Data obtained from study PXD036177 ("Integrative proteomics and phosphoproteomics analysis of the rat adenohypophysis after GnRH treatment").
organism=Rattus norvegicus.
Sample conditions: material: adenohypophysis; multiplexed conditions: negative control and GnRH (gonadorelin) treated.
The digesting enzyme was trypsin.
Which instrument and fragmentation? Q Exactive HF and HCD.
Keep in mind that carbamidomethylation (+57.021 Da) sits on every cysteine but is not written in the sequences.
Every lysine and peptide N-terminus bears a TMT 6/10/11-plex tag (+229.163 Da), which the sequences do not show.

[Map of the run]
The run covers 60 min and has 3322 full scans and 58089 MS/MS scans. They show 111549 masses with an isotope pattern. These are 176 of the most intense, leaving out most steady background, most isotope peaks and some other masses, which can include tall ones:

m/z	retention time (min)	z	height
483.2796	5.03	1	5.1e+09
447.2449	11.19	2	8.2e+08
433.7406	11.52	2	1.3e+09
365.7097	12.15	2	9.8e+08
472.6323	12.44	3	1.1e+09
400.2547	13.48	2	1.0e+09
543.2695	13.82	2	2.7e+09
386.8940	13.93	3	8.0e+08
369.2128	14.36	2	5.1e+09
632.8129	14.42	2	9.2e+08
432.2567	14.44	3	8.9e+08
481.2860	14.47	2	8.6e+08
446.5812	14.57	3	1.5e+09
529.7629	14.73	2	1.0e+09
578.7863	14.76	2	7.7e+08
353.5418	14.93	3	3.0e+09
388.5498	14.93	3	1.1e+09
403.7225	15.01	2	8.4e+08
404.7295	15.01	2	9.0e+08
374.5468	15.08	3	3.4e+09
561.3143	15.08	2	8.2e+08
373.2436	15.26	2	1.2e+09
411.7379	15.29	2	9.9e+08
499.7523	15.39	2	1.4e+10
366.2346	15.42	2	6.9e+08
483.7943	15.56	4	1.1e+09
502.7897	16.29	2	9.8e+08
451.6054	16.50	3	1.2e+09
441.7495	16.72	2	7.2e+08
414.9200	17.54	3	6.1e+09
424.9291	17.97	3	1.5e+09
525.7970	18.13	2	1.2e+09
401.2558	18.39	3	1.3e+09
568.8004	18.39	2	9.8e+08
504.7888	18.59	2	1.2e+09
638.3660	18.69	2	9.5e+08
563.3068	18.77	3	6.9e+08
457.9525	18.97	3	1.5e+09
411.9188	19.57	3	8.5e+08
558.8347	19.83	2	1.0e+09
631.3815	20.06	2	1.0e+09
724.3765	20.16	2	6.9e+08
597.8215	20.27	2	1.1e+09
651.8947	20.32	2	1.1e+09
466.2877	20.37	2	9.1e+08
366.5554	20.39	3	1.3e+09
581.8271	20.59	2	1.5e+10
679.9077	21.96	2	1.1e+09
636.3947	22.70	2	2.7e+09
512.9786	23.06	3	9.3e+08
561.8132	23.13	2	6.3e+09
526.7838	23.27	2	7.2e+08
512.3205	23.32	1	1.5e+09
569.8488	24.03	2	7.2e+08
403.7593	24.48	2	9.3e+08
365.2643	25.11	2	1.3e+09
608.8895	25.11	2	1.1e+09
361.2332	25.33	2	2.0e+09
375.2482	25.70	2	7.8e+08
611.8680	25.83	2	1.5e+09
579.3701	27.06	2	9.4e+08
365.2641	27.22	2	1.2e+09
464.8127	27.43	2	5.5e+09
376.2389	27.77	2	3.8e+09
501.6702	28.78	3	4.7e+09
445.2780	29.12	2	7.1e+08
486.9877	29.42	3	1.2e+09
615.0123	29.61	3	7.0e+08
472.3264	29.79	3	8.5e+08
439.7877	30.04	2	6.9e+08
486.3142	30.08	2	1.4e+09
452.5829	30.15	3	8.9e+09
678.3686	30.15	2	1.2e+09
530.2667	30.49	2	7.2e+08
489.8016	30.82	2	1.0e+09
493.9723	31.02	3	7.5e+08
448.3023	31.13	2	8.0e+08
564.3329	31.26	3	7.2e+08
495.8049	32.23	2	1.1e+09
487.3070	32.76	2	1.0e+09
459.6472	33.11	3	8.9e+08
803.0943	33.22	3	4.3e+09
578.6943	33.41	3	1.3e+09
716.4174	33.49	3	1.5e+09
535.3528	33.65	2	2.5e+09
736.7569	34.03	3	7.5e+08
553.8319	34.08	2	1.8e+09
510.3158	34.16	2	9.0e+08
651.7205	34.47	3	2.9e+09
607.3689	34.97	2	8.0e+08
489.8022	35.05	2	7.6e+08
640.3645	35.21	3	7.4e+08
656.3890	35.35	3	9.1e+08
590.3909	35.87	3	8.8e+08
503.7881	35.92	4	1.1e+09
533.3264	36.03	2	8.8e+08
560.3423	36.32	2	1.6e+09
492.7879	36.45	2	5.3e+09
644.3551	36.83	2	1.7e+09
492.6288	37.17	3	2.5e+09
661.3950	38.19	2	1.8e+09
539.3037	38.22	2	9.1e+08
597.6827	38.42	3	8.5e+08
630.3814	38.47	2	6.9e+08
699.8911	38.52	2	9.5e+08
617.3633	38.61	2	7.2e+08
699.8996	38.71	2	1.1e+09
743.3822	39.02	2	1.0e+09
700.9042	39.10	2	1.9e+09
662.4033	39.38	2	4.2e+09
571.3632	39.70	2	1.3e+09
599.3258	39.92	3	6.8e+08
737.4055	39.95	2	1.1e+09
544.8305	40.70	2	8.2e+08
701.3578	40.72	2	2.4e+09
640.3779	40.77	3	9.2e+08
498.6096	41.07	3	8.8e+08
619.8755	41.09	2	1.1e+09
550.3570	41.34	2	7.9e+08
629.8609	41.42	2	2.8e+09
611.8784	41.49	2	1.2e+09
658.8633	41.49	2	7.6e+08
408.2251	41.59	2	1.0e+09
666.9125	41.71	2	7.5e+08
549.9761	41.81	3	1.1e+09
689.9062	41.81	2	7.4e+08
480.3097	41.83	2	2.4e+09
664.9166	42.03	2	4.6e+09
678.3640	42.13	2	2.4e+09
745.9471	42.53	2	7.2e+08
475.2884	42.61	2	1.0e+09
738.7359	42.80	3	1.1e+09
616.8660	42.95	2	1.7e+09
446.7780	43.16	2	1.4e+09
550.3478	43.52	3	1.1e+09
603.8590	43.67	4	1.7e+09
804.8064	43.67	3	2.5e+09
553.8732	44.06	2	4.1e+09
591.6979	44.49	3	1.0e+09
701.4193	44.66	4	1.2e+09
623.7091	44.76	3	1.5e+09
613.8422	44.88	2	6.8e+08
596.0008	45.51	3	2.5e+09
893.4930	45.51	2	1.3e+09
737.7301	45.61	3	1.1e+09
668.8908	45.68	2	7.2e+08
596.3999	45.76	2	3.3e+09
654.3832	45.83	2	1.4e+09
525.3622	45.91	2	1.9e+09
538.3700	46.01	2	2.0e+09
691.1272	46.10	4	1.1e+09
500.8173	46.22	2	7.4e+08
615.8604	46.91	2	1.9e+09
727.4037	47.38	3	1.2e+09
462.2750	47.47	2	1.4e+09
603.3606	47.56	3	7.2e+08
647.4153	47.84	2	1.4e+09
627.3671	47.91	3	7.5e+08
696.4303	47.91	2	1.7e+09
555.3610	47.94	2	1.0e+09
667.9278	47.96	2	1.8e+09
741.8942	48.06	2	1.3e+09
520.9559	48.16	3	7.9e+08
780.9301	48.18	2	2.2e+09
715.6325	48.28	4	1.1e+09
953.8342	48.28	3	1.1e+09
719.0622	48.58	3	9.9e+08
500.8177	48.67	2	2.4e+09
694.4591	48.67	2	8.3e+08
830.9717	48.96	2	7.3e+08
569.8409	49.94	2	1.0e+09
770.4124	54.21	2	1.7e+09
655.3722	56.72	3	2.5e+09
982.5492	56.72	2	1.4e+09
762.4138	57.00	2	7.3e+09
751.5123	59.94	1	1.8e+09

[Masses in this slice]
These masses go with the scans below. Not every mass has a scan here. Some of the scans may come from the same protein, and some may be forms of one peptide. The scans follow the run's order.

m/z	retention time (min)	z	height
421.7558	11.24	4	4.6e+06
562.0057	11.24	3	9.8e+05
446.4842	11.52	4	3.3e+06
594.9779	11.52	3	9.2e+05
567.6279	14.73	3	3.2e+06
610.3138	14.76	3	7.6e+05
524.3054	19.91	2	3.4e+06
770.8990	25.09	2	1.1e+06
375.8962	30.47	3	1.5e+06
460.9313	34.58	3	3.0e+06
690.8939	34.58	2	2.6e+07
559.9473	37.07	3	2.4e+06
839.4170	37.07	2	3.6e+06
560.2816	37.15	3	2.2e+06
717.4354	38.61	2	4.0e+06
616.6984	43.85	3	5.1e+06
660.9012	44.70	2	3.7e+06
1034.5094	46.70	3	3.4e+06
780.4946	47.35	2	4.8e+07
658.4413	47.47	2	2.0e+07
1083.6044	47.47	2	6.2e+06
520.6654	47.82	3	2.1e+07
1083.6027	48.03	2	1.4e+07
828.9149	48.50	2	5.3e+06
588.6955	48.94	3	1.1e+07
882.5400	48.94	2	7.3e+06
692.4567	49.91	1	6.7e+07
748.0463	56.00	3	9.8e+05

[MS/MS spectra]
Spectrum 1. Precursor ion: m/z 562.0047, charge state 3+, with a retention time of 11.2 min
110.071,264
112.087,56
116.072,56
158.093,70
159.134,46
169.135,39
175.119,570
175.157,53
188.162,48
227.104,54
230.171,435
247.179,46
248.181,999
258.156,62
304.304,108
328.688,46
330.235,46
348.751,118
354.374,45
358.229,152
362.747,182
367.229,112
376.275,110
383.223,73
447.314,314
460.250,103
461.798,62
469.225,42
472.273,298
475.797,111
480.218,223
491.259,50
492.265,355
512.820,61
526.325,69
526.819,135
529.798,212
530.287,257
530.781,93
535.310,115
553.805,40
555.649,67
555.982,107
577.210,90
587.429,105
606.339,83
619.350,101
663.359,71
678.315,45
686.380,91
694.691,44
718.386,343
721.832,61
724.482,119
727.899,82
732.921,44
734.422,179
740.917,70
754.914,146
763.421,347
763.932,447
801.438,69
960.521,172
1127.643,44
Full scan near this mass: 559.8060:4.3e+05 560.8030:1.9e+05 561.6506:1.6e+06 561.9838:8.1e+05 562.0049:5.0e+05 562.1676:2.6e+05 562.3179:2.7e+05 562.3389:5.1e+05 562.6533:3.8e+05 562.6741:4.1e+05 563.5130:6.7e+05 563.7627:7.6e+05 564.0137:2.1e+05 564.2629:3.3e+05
Rank 1: KHPETADAK
P(correct): 0.99
Source protein: Trans-Golgi network integral membrane protein TGN38 (Ttgn1, P19814)
Labelled peaks:
110.071 → H immonium
230.171 → whole tag
362.747 → b2²⁺
376.275 → y1
447.314 → y2
475.797 → b4²⁺
526.325 → b5²⁺
587.429 → b1
619.350 → b7²⁺
724.482 → b2
734.422 → y5
960.521 → y7

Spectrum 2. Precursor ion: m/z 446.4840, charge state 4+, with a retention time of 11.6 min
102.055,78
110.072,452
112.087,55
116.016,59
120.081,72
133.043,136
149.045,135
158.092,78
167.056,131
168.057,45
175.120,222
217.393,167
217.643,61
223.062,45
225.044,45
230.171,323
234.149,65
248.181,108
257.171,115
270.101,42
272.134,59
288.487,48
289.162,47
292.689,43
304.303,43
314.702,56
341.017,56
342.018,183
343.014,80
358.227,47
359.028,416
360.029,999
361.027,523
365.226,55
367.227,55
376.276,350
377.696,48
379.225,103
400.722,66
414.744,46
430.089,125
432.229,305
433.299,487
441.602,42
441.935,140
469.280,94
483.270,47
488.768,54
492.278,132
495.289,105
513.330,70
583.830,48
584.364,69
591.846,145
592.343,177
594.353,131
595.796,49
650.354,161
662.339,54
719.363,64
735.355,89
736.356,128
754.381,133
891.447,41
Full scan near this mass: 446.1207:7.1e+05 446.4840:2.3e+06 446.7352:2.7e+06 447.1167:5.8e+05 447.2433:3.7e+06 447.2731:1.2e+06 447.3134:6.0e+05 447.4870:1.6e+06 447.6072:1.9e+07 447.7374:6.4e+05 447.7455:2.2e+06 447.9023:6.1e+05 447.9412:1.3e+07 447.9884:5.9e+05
Rank 1: QHVCHIEGCGK
P(correct): 0.99
Source protein: RCG21090 (Sp4, F7FMI9)
Labelled peaks:
102.055 → E immonium
110.072 → H immonium
133.043 → C(cam) immonium
230.171 → whole tag
358.227 → b1
376.276 → y1
377.696 → b4²⁺
433.299 → y2
495.289 → b2
594.353 → b3
595.796 → b8²⁺
650.354 → y4
754.381 → b4
891.447 → b5

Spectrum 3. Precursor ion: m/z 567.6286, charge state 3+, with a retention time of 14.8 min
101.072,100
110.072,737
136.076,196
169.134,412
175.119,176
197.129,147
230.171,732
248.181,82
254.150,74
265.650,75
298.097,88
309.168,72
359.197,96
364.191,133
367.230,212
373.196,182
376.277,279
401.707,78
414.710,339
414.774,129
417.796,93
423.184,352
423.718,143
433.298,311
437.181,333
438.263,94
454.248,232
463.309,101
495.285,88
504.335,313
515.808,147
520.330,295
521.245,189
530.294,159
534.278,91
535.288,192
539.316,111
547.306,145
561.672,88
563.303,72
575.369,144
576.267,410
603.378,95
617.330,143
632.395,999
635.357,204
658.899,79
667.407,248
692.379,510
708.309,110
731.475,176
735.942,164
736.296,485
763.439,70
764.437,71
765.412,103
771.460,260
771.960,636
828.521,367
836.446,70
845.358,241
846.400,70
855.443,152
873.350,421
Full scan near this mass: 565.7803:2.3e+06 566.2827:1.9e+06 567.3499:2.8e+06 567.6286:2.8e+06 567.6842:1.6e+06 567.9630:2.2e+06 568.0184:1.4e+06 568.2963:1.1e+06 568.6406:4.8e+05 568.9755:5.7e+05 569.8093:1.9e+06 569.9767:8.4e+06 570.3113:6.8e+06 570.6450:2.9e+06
Rank 1: ACDCHPVGAAGK
P(correct): 0.99
Source protein: Netrin-1 (Ntn1, Q924Z9)
Labelled peaks:
110.072 → H immonium
230.171 → whole tag
254.150 → internal-PVG
376.277 → y1
433.298 → y2
437.181 → b5²⁺
504.335 → y3
563.303 → y9²⁺
575.369 → y4
576.267 → b3
632.395 → y5
736.296 → b4
828.521 → y7
845.358 → a5
873.350 → b5

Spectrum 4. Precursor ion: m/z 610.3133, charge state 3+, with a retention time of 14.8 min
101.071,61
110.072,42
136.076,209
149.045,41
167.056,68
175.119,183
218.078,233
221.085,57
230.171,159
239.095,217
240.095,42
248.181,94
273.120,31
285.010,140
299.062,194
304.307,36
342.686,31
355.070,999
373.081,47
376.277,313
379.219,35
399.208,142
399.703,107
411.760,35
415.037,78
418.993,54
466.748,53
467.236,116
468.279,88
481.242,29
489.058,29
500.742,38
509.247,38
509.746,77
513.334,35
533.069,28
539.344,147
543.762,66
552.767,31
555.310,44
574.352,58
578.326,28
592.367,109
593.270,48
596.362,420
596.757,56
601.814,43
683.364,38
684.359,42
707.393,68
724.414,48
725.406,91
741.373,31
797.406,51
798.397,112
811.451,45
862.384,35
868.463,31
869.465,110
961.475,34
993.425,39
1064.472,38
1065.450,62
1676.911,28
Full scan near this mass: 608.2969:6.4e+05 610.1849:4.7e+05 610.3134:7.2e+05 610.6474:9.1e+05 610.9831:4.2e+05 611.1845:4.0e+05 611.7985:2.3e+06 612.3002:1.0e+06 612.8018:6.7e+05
Rank 1: THSQ(deam)GGYGSQGYK
P(correct): 0.98
Source protein: Phenylalanine--tRNA ligase alpha subunit (Farsa, Q505J8)
Labelled peaks:
101.071 → Q immonium
110.072 → H immonium
136.076 → Y immonium
230.171 → whole tag
273.120 → internal-GSQ
376.277 → y1
399.703 → b6²⁺
468.279 → b2
481.242 → b7²⁺
500.742 → b8-H2O²⁺
509.746 → b8²⁺
539.344 → y2
555.310 → b3
596.362 → y3
684.359 → b4
707.393 → y4-NH3
724.414 → y4
741.373 → b5
798.397 → b6
811.451 → y5
868.463 → y6
961.475 → b7

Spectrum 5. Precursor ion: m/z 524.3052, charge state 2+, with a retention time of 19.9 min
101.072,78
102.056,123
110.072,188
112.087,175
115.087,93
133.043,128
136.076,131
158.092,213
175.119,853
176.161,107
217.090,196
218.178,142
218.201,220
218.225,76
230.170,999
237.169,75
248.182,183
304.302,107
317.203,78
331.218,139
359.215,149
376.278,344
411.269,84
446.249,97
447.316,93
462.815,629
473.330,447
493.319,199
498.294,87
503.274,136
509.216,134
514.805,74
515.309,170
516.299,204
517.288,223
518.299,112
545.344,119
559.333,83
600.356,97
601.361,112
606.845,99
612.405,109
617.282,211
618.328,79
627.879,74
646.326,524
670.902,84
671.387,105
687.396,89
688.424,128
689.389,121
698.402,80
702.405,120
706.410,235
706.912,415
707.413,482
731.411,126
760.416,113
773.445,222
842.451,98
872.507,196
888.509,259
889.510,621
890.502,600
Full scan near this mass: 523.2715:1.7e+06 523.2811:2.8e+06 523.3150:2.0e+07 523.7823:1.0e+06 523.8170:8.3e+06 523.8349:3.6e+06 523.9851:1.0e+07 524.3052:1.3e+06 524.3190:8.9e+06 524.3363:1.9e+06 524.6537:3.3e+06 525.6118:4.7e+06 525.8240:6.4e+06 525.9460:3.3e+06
Rank 1: none found

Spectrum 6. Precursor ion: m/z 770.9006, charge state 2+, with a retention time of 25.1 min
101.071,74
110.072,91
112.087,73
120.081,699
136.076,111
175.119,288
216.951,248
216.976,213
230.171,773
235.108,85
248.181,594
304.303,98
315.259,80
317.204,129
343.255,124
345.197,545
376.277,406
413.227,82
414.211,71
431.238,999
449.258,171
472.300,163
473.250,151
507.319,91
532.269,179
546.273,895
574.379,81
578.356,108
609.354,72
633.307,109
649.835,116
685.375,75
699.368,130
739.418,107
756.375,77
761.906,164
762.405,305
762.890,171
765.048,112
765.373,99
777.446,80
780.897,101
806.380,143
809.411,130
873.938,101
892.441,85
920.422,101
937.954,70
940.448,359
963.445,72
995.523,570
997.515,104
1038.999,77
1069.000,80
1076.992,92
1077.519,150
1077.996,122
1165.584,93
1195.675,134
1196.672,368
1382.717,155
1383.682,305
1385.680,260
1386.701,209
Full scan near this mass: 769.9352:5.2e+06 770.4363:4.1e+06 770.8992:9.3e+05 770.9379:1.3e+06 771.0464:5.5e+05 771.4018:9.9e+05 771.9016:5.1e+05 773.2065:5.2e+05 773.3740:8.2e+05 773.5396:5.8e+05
Rank 1: SNN(deam)SMAQAMK
P(correct): 0.98
Source protein: Charged multivesicular body protein 2A (Chmp2a, A0A8I5ZY10)
Labelled peaks:
101.071 → Q immonium
230.171 → whole tag
317.204 → b1
376.277 → y1
507.319 → y2
546.273 → b3
578.356 → y3
633.307 → b4
777.446 → y5
963.445 → b7
995.523 → y7

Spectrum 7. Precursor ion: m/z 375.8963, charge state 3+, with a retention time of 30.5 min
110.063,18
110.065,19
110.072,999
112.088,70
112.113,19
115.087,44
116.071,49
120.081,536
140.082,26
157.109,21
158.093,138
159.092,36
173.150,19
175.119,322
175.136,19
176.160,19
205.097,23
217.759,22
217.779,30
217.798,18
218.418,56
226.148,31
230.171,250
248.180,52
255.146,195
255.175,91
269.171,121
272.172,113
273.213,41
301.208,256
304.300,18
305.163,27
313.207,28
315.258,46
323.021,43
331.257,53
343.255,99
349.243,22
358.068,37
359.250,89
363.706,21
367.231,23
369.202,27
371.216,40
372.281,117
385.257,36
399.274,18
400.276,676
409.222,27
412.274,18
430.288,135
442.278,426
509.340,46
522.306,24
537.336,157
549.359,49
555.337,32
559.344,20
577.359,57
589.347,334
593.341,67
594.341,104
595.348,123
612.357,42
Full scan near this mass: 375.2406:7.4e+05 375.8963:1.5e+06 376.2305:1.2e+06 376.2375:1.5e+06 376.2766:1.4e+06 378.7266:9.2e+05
Rank 1: AVHFGLPR
P(correct): 0.99
Source protein: Anaphase-promoting complex subunit 5 (Anapc5, A1L1K3)
Labelled peaks:
110.072 → H immonium
112.088 → R-NH3 immonium
120.081 → F immonium
157.109 → y1-H2O
158.093 → y1-NH3
175.119 → y1
205.097 → internal-FG
230.171 → whole tag
255.146 → y2-NH3
269.171 → b3²⁺
272.172 → y2
273.213 → a1
301.208 → b1
363.706 → y6²⁺
371.216 → b5²⁺
372.281 → a2
385.257 → y3
400.276 → b2
442.278 → y4
509.340 → a3
537.336 → b3
589.347 → y5

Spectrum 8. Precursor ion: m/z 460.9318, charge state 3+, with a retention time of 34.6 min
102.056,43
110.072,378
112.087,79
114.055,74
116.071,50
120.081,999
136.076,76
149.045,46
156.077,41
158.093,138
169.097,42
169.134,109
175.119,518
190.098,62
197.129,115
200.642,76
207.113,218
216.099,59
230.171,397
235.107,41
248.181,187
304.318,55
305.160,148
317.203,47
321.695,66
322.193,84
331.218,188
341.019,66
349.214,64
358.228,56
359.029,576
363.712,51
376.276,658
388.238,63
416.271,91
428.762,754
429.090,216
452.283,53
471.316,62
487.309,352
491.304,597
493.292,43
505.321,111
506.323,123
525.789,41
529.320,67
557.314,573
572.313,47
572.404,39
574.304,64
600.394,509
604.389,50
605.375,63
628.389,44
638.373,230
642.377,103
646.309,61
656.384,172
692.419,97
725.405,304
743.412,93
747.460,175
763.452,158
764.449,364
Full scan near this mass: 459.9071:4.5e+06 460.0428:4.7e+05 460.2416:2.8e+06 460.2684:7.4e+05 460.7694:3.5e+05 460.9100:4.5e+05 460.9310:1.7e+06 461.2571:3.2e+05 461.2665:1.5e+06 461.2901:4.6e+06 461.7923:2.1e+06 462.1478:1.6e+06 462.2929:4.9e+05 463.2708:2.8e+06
Rank 1: TPEVSFDK
P(correct): 0.99
Source protein: Complex I intermediate-associated protein 30, mitochondrial (Ndufaf1, A6HPG9)
Labelled peaks:
102.056 → E immonium
120.081 → F immonium
230.171 → whole tag
331.218 → b1
376.276 → y1
491.304 → y2
525.789 → y7²⁺
529.320 → a3
557.314 → b3
628.389 → a4
638.373 → y3
656.384 → b4
725.405 → y4
743.412 → b5

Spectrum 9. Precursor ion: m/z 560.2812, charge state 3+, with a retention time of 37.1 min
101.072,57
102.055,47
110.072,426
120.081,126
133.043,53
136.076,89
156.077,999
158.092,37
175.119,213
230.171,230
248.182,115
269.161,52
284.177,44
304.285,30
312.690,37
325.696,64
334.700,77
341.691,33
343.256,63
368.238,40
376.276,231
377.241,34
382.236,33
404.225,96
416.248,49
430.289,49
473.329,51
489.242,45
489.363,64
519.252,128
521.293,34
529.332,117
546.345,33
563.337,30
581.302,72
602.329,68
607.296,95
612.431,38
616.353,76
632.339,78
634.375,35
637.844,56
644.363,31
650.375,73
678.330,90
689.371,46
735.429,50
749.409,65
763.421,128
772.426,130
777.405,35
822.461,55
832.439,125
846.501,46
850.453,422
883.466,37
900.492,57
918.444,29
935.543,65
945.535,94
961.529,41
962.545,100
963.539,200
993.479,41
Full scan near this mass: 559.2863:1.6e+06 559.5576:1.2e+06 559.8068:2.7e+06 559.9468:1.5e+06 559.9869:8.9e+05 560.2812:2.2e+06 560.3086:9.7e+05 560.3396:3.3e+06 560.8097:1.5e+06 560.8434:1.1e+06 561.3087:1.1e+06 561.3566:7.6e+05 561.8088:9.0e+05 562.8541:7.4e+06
Rank 1: WLCNDQIDAGTR picked at isotope +1
P(correct): 0.90
Source protein: Protein unc-45 homolog A (Unc45a, Q32PZ3)
Labelled peaks:
101.072 → Q immonium
133.043 → C(cam) immonium
158.092 → y1-NH3
175.119 → y1
230.171 → whole tag
404.225 → y4
416.248 → b1
519.252 → y5
529.332 → b2
632.339 → y6
689.371 → b3
918.444 → b5

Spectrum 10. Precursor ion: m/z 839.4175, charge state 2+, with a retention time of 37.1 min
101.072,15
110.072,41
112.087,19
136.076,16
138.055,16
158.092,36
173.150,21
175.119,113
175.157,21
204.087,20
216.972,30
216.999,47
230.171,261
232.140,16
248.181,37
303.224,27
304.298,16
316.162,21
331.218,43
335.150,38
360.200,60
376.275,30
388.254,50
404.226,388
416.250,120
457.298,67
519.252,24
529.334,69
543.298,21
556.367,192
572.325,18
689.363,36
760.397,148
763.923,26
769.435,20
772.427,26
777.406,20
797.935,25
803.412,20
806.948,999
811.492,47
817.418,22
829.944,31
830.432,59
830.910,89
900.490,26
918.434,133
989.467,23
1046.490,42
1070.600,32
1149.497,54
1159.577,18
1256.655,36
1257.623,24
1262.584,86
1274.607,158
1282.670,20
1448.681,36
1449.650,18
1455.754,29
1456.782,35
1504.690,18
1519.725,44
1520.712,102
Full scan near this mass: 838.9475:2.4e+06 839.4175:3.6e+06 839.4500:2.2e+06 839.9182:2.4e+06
Rank 1: WLCNDQIDAGTR
P(correct): 0.99
Source protein: Protein unc-45 homolog A (Unc45a, Q32PZ3)
Labelled peaks:
101.072 → Q immonium
112.087 → R-NH3 immonium
158.092 → y1-NH3
175.119 → y1
230.171 → whole tag
316.162 → y3-NH3
388.254 → a1
404.226 → y4
416.250 → b1
519.252 → y5
529.334 → b2
689.363 → b3
760.397 → y7
803.412 → b4
830.910 → p-NH3²⁺
918.434 → b5
989.467 → y9
1046.490 → b6
1149.497 → y10
1159.577 → b7
1262.584 → y11
1274.607 → b8

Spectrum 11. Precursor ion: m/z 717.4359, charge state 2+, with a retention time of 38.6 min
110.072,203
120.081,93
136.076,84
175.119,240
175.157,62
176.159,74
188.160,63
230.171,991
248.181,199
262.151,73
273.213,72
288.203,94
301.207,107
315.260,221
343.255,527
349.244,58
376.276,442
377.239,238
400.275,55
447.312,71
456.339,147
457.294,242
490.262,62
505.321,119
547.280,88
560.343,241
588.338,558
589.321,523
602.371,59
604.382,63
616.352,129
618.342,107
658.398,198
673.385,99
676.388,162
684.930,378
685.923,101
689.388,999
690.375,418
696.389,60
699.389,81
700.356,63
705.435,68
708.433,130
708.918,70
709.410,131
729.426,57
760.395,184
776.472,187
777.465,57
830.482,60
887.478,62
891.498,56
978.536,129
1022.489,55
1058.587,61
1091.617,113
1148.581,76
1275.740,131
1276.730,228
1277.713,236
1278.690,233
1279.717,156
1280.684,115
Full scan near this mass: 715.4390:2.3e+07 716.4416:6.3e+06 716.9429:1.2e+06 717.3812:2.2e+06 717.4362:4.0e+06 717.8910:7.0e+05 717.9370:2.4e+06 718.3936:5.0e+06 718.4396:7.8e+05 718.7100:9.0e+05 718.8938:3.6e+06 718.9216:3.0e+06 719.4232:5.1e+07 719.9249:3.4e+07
Rank 1: LLSDATVEK
P(correct): 0.99
Source protein: Similar to XAP-5 protein (Predicted), isoform CRA_a (Fam50a, A6KRQ9)
Labelled peaks:
230.171 → whole tag
315.260 → a1
343.255 → b1
376.276 → y1
456.339 → b2
505.321 → y2
604.382 → y3
658.398 → b4
705.435 → y4
708.433 → p-H2O²⁺
708.918 → p-NH3²⁺
776.472 → y5
830.482 → b6
891.498 → y6
978.536 → y7
1058.587 → b8
1091.617 → y8
Further peaks fit a co-eluting peptide: ALFDTQNELR, 2+, precursor 718.39. Ions: y1 175.119, y2 288.203, b4 676.388, y6 760.395, y8 1022.489, b8 1148.581

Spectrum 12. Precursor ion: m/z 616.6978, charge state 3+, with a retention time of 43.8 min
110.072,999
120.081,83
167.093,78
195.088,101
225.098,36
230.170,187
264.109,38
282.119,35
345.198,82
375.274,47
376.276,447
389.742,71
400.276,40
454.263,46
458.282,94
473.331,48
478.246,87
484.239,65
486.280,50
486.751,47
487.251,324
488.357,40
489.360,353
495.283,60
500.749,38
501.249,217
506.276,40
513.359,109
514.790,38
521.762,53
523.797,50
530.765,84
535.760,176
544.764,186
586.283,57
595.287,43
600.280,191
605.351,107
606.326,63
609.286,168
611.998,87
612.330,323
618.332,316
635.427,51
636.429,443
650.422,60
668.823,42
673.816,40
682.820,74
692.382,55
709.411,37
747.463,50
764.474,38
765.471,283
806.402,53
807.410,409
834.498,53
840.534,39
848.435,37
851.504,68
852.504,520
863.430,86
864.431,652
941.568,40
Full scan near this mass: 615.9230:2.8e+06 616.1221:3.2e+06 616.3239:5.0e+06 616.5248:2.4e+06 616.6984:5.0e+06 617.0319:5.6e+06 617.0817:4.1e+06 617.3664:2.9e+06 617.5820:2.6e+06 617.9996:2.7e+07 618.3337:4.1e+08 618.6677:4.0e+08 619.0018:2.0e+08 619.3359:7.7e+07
Rank 1: AVLHQETGFFLK
P(correct): 0.99
Source protein: Antigen peptide transporter 1 (Tap1, P36370)
Labelled peaks:
110.072 → H immonium
120.081 → F immonium
230.170 → whole tag
376.276 → y1
389.742 → b5²⁺
400.276 → b2
454.263 → b6²⁺
489.360 → y2
513.359 → b3
636.429 → y3
650.422 → b4
941.568 → y6

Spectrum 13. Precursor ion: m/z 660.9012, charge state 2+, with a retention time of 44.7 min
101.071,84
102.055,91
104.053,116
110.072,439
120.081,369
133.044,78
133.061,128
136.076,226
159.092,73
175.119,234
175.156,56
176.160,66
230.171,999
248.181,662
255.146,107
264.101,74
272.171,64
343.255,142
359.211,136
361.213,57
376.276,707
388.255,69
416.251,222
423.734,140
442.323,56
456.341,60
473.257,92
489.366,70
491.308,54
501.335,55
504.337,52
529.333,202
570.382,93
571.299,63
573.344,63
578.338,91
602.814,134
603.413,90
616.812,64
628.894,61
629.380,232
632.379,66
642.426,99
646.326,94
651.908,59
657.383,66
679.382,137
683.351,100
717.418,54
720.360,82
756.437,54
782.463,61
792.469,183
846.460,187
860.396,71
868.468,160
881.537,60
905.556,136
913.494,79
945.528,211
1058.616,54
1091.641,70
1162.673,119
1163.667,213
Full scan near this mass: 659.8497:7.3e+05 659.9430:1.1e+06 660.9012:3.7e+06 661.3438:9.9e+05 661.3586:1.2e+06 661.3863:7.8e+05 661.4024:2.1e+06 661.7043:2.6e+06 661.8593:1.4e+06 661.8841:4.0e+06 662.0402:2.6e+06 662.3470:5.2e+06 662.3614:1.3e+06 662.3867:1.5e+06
Rank 1: WILTSDK
P(correct): 0.99
Source protein: Complex I intermediate-associated protein 30, mitochondrial (Ndufaf1, A6HPG9)
Labelled peaks:
159.092 → W immonium
230.171 → whole tag
376.276 → y1
388.255 → a1
416.251 → b1
491.308 → y2
501.335 → a2
529.333 → b2
578.338 → y3
642.426 → b3
679.382 → y4
792.469 → y5
905.556 → y6
945.528 → b6

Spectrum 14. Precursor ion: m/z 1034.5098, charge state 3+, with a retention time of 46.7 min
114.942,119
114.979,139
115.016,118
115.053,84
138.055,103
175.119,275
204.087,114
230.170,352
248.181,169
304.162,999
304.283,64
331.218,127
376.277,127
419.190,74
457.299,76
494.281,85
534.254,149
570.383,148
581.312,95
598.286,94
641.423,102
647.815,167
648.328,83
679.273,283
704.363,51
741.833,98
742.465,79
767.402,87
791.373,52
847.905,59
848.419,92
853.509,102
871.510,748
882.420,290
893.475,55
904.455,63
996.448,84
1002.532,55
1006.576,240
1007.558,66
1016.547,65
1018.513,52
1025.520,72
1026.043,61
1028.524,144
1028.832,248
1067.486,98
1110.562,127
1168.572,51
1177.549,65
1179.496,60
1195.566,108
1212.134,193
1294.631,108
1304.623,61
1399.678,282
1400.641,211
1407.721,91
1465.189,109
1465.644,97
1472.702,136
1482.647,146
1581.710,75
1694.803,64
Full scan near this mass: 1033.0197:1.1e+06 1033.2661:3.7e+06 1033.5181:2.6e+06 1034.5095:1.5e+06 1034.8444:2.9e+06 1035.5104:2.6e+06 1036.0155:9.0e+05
Rank 1: TYSWDNAQVLLVGNKCDMEDER
P(correct): 0.99
Source protein: Ras-related protein Rab-3A (Rab3a, P63012)
Labelled peaks:
175.119 → y1
230.170 → whole tag
304.162 → y2
331.218 → b1
419.190 → y3
494.281 → b2
581.312 → b3
679.273 → y5
741.833 → y10²⁺
767.402 → b4
791.373 → y11²⁺
847.905 → y12²⁺
882.420 → b5
904.455 → y13²⁺
996.448 → b6
1028.832 → p-NH3³⁺
1067.486 → b7
1110.562 → y17²⁺
1177.549 → b8-H2O
1195.566 → b8
1212.134 → b17²⁺
1294.631 → b9
1304.623 → y20²⁺
1399.678 → b20²⁺
1407.721 → b10
1465.644 → y10-NH3
1482.647 → y10
1581.710 → y11
1694.803 → y12

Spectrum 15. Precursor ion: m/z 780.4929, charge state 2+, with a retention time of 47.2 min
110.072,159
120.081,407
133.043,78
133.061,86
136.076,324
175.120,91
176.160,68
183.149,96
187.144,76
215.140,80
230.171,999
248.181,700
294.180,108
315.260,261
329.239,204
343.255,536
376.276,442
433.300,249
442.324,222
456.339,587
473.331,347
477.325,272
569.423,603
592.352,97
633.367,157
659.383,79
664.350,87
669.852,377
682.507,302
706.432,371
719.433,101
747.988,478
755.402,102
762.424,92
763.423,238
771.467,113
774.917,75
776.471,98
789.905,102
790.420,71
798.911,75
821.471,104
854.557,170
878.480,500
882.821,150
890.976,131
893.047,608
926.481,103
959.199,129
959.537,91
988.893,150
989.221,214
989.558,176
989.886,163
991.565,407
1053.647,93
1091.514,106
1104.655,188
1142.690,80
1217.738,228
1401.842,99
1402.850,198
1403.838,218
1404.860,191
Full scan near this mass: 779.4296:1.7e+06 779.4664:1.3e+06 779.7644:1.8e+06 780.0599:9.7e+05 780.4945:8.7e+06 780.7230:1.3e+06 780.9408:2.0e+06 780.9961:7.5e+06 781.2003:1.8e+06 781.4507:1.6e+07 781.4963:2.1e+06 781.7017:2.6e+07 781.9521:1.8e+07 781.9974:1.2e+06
Rank 1: ILIIGN(deam)SSVGK
P(correct): 0.35
Other candidates: LLIIGN(deam)SSVGK - 0.30; LLLIGN(deam)SSVGK - 0.30
Source protein: Ras-related protein Rab-3A (Rab3a, P63012) (or a close relative)
Labelled peaks, assuming the first:
230.171 → whole tag
315.260 → a1
343.255 → b1
376.276 → y1
433.300 → y2
456.339 → b2
569.423 → b3
682.507 → b4
706.432 → y5
854.557 → b6
878.480 → y7
991.565 → y8
1104.655 → y9
1217.738 → y10

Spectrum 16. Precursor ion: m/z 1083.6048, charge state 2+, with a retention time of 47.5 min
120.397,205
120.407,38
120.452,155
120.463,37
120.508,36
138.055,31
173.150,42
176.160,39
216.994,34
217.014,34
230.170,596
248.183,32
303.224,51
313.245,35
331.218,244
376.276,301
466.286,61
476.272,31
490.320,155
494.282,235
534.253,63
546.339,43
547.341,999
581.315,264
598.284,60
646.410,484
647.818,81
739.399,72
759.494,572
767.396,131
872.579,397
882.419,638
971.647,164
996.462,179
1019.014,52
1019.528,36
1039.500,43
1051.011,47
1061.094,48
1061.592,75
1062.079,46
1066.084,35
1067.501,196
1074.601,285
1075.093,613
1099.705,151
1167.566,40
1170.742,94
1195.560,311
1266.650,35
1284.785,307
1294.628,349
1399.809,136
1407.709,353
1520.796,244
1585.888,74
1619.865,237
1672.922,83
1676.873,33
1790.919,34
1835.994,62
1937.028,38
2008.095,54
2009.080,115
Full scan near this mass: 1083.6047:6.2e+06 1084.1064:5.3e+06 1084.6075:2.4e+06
Compared with scan 14, the neutral mass is about 935.31 Da lighter. Shared peaks include scan 14's b3, b4, b5, b6, b7, b8, b9 and b10. Shifted by that mass: scan 14's y10 to 547.341 (y3 here), y11 to 646.410 (y4 here), y12 to 759.494 (y5 here).
Rank 1: TYSWDNAQVLLVGNK
P(correct): 0.60
Other candidates: TYSWDNAQVILVGNK - 0.35
Source protein: Ras-related protein Rab-3A (Rab3a, P63012) (or a close relative)
Labelled peaks, assuming the first:
230.170 → whole tag
303.224 → a1
331.218 → b1
376.276 → y1
466.286 → a2
476.272 → b2-H2O
490.320 → y2
494.282 → b2
547.341 → y3
581.315 → b3
646.410 → y4
739.399 → a4
759.494 → y5
767.396 → b4
872.579 → y6
882.419 → b5
971.647 → y7
996.462 → b6
1039.500 → a7
1067.501 → b7
1074.601 → p-H2O²⁺
1075.093 → p-NH3²⁺
1099.705 → y8
1167.566 → a8
1170.742 → y9
1195.560 → b8
1284.785 → y10
1294.628 → b9
1399.809 → y11
1407.709 → b10
1520.796 → b11
1585.888 → y12
1619.865 → b12
1672.922 → y13
1676.873 → b13
1790.919 → b14
1835.994 → y14

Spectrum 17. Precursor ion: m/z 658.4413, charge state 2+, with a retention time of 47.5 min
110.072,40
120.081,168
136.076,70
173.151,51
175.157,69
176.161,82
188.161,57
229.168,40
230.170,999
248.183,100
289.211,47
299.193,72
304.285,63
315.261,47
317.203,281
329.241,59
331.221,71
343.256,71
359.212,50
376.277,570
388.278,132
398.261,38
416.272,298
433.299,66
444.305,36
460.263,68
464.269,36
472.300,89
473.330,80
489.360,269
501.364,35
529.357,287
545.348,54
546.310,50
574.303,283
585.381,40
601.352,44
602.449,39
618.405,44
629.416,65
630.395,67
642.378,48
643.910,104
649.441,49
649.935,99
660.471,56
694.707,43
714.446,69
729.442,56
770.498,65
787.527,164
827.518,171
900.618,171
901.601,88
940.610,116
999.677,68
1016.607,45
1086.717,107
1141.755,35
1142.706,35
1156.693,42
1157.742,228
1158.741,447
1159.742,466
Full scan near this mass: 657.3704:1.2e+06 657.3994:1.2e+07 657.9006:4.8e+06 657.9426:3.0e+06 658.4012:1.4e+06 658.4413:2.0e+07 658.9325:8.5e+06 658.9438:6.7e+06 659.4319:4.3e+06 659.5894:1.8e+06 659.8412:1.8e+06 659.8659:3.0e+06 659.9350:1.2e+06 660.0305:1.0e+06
Rank 1: SVLQGLLK
P(correct): 0.99
Source protein: Retinoic acid induced 17 (Predicted) (Zmiz1, A6KMH0)
Labelled peaks:
230.170 → whole tag
289.211 → a1
317.203 → b1
376.277 → y1
388.278 → a2
398.261 → b2-H2O
416.272 → b2
489.360 → y2
501.364 → a3
529.357 → b3
602.449 → y3
649.441 → p-H2O²⁺
649.935 → p-NH3²⁺
714.446 → b5
770.498 → y5-NH3
787.527 → y5
827.518 → b6
900.618 → y6
940.610 → b7
999.677 → y7

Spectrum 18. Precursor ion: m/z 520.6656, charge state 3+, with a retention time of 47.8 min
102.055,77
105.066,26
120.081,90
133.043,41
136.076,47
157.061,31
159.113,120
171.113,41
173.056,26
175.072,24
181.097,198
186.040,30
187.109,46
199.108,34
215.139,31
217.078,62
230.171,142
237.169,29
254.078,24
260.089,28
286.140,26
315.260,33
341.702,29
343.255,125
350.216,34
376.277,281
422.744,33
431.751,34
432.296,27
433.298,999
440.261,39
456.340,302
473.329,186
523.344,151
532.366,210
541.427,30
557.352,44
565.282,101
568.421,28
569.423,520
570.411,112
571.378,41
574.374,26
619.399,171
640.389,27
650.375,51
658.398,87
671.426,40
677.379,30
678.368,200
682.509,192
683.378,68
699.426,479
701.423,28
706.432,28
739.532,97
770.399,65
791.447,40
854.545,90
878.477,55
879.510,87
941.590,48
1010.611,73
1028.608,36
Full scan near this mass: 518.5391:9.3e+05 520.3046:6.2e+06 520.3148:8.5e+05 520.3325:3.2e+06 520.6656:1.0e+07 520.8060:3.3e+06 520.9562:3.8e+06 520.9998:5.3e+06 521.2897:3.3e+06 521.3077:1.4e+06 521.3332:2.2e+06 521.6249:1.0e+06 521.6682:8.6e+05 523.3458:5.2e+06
Rank 1: ILIIGN(deam)SSVGK
P(correct): 0.35
Other candidates: LLIIGN(deam)SSVGK - 0.30; LLLIGN(deam)SSVGK - 0.30
Source protein: Ras-related protein Rab-3A (Rab3a, P63012) (or a close relative)
Labelled peaks, assuming the first:
157.061 → internal-SS-H2O
159.113 → internal-SV-CO
171.113 → internal-IG
173.056 → internal-GN(deam)
175.072 → internal-SS
187.109 → internal-SV
230.171 → whole tag
260.089 → internal-GN(deam)S
286.140 → internal-IGN(deam)
315.260 → a1
343.255 → b1
376.277 → y1
433.298 → y2
456.340 → b2
532.366 → y3
541.427 → a3
569.423 → b3
619.399 → y4
682.509 → b4
706.432 → y5
739.532 → b5
878.477 → y7
941.590 → b7
1010.611 → b8-H2O

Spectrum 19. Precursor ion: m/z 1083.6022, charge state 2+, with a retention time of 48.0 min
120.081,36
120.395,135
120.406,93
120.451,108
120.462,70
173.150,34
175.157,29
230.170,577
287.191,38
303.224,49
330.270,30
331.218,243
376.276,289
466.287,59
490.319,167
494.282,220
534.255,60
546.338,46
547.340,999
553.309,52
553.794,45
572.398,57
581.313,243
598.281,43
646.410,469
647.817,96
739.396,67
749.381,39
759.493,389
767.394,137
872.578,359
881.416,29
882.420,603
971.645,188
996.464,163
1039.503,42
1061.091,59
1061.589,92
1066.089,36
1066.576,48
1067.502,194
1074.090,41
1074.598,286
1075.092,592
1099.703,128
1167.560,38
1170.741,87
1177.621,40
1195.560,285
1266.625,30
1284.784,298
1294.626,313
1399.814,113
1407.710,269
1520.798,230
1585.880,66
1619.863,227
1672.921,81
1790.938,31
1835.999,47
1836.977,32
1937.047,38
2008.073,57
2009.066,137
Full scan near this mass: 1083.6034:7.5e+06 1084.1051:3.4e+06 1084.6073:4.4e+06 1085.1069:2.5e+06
Compared with scan 14, this peptide measures about 935.32 Da lighter. Shared peaks include scan 14's b3, b4, b5, b6, b7, b8, b9 and b10. Moved by the same mass: scan 14's y10 to 547.340 (y3 here), y12 to 759.493 (y5 here).
Rank 1: TYSWDNAQVLLVGNK
P(correct): 0.60
Other candidates: TYSWDNAQVILVGNK - 0.35
Source protein: Ras-related protein Rab-3A (Rab3a, P63012) (or a close relative)
Labelled peaks, assuming the first:
230.170 → whole tag
303.224 → a1
331.218 → b1
376.276 → y1
466.287 → a2
490.319 → y2
494.282 → b2
547.340 → y3
581.313 → b3
646.410 → y4
739.396 → a4
749.381 → b4-H2O
759.493 → y5
767.394 → b4
872.578 → y6
882.420 → b5
971.645 → y7
996.464 → b6
1039.503 → a7
1067.502 → b7
1074.598 → p-H2O²⁺
1075.092 → p-NH3²⁺
1099.703 → y8
1167.560 → a8
1170.741 → y9
1195.560 → b8
1266.625 → a9
1284.784 → y10
1294.626 → b9
1399.814 → y11
1407.710 → b10
1520.798 → b11
1585.880 → y12
1619.863 → b12
1672.921 → y13
1790.938 → b14
1835.999 → y14

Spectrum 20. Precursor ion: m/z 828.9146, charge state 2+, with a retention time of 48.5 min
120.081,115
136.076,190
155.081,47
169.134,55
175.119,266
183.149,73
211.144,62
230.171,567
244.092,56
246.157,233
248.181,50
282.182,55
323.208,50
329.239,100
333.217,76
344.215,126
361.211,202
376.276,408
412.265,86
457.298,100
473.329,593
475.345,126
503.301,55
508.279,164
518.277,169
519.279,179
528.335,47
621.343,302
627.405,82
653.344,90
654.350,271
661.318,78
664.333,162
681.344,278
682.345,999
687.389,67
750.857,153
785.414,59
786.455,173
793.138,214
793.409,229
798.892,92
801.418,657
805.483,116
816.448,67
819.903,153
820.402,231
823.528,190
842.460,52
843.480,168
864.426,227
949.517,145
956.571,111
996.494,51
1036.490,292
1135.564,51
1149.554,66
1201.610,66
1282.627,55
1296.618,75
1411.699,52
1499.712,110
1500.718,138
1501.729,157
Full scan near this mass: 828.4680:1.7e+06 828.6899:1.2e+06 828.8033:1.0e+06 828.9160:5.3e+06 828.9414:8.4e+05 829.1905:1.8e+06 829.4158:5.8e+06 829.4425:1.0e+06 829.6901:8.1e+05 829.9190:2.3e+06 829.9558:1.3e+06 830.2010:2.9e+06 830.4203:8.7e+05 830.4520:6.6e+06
Rank 1: MFLGDAGDVFEAR
P(correct): 0.99
Source protein: Nucleoporin p58/p45 (Nup58, P70581)
Labelled peaks:
120.081 → F immonium
175.119 → y1
230.171 → whole tag
244.092 → internal-GDA
246.157 → y2
333.217 → a1
361.211 → b1
508.279 → b2
621.343 → y5
793.409 → b5
819.903 → p-H2O²⁺
820.402 → p-NH3²⁺
864.426 → y8
1036.490 → b8
1135.564 → b9
1149.554 → y11
1282.627 → b10
1296.618 → y12
1411.699 → b11

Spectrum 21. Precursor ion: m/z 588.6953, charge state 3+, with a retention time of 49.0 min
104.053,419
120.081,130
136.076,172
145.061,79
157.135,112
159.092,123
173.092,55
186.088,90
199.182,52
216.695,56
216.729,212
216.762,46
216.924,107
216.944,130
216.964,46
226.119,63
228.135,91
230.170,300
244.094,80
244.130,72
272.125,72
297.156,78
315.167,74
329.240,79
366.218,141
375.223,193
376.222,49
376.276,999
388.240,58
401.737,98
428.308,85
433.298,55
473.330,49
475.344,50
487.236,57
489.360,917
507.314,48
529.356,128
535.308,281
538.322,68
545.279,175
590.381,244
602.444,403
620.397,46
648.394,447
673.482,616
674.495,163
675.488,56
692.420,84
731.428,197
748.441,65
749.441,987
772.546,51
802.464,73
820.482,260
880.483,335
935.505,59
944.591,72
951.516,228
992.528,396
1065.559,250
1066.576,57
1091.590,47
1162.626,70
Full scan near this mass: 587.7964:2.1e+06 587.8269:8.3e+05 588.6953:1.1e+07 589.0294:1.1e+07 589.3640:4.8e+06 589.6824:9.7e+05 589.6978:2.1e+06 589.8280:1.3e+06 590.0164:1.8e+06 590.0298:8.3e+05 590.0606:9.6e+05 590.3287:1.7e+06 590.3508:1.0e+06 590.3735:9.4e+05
Rank 1: ASFITAN(deam)GVALLK
P(correct): 0.99
Source protein: Protein unc-45 homolog A (Unc45a, Q32PZ3)
Labelled peaks:
120.081 → F immonium
173.092 → internal-TA
228.135 → internal-GVA
230.170 → whole tag
244.094 → internal-AN(deam)G
272.125 → internal-N(deam)GV
376.276 → y1
388.240 → b2
489.360 → y2
507.314 → a3
535.308 → b3
602.444 → y3
620.397 → a4
648.394 → b4
673.482 → y4
731.428 → b5-H2O
749.441 → b5
772.546 → y5
802.464 → b6-H2O
820.482 → b6
935.505 → b7
944.591 → y7
992.528 → b8
1091.590 → b9
1162.626 → b10

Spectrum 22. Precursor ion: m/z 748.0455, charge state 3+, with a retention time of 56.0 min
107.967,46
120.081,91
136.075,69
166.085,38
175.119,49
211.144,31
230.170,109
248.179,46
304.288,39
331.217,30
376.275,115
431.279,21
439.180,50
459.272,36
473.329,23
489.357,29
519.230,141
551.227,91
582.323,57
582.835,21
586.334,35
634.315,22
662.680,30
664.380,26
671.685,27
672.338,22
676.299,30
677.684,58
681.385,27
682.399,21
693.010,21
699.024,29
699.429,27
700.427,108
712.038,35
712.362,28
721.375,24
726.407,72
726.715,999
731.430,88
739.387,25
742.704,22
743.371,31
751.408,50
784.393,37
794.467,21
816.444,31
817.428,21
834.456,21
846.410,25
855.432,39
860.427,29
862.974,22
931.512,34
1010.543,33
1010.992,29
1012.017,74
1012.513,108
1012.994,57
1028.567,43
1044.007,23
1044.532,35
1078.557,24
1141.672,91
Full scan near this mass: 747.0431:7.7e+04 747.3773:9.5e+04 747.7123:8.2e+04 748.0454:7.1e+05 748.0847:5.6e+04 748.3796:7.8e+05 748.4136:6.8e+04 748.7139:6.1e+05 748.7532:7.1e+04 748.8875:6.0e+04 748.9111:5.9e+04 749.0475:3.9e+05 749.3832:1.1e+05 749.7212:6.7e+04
Rank 1: not identified

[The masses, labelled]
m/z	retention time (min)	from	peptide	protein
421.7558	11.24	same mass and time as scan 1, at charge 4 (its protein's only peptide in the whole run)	KHPETADAK	Ttgn1 (rests on one peptide)
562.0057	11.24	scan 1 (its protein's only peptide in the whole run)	KHPETADAK	Ttgn1 (rests on one peptide)
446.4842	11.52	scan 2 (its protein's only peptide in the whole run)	QHVCHIEGCGK	Sp4 (rests on one peptide)
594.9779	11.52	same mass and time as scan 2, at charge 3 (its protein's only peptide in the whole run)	QHVCHIEGCGK	Sp4 (rests on one peptide)
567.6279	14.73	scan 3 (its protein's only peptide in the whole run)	ACDCHPVGAAGK	Ntn1 (rests on one peptide)
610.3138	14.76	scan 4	THSQ(deam)GGYGSQGYK	Farsa
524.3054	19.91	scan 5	unknown	-
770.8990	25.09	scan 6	SNN(deam)SMAQAMK	Chmp2a
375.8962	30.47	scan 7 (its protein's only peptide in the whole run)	AVHFGLPR	Anapc5 (rests on one peptide)
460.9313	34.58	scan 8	TPEVSFDK	Ndufaf1
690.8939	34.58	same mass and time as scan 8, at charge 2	TPEVSFDK	Ndufaf1
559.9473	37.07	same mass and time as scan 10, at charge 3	WLCNDQIDAGTR	Unc45a
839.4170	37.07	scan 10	WLCNDQIDAGTR	Unc45a
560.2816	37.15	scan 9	WLCNDQIDAGTR picked at isotope +1	Unc45a
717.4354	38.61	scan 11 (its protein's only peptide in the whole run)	LLSDATVEK	Fam50a (rests on one peptide)
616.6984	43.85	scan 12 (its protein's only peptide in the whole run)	AVLHQETGFFLK	Tap1 (rests on one peptide)
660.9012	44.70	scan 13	WILTSDK	Ndufaf1
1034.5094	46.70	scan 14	TYSWDNAQVLLVGNKCDMEDER	Rab3a
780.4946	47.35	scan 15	ILIIGN(deam)SSVGK (I or L uncertain)	Rab3a (or a close relative)
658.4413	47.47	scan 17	SVLQGLLK	Zmiz1
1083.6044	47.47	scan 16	TYSWDNAQVLLVGNK (I or L uncertain)	Rab3a (or a close relative)
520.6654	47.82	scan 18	ILIIGN(deam)SSVGK (I or L uncertain)	Rab3a (or a close relative)
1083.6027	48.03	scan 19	TYSWDNAQVLLVGNK (I or L uncertain)	Rab3a (or a close relative)
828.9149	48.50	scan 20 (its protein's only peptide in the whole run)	MFLGDAGDVFEAR	Nup58 (rests on one peptide)
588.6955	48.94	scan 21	ASFITAN(deam)GVALLK	Unc45a
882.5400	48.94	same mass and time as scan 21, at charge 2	ASFITAN(deam)GVALLK	Unc45a
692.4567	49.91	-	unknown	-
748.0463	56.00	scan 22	unknown	-

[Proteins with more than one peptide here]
- Scans 8 and 13: 2 peptides of Complex I intermediate-associated protein 30, mitochondrial (Ndufaf1, A6HPG9). These scans cover residues 78-85 and 137-143 of its 328 residues.
- Scans 9, 10 and 21: 2 peptides of Protein unc-45 homolog A (Unc45a, Q32PZ3). These scans cover residues 471-483 and 533-544 of its 944 residues.
- Scans 14, 15, 16, 18 and 19: 3 peptides of Ras-related protein Rab-3A (Rab3a, P63012). These scans cover residues 25-35 and 122-143 of its 220 residues. 2 of the peptides could also come from a close relative.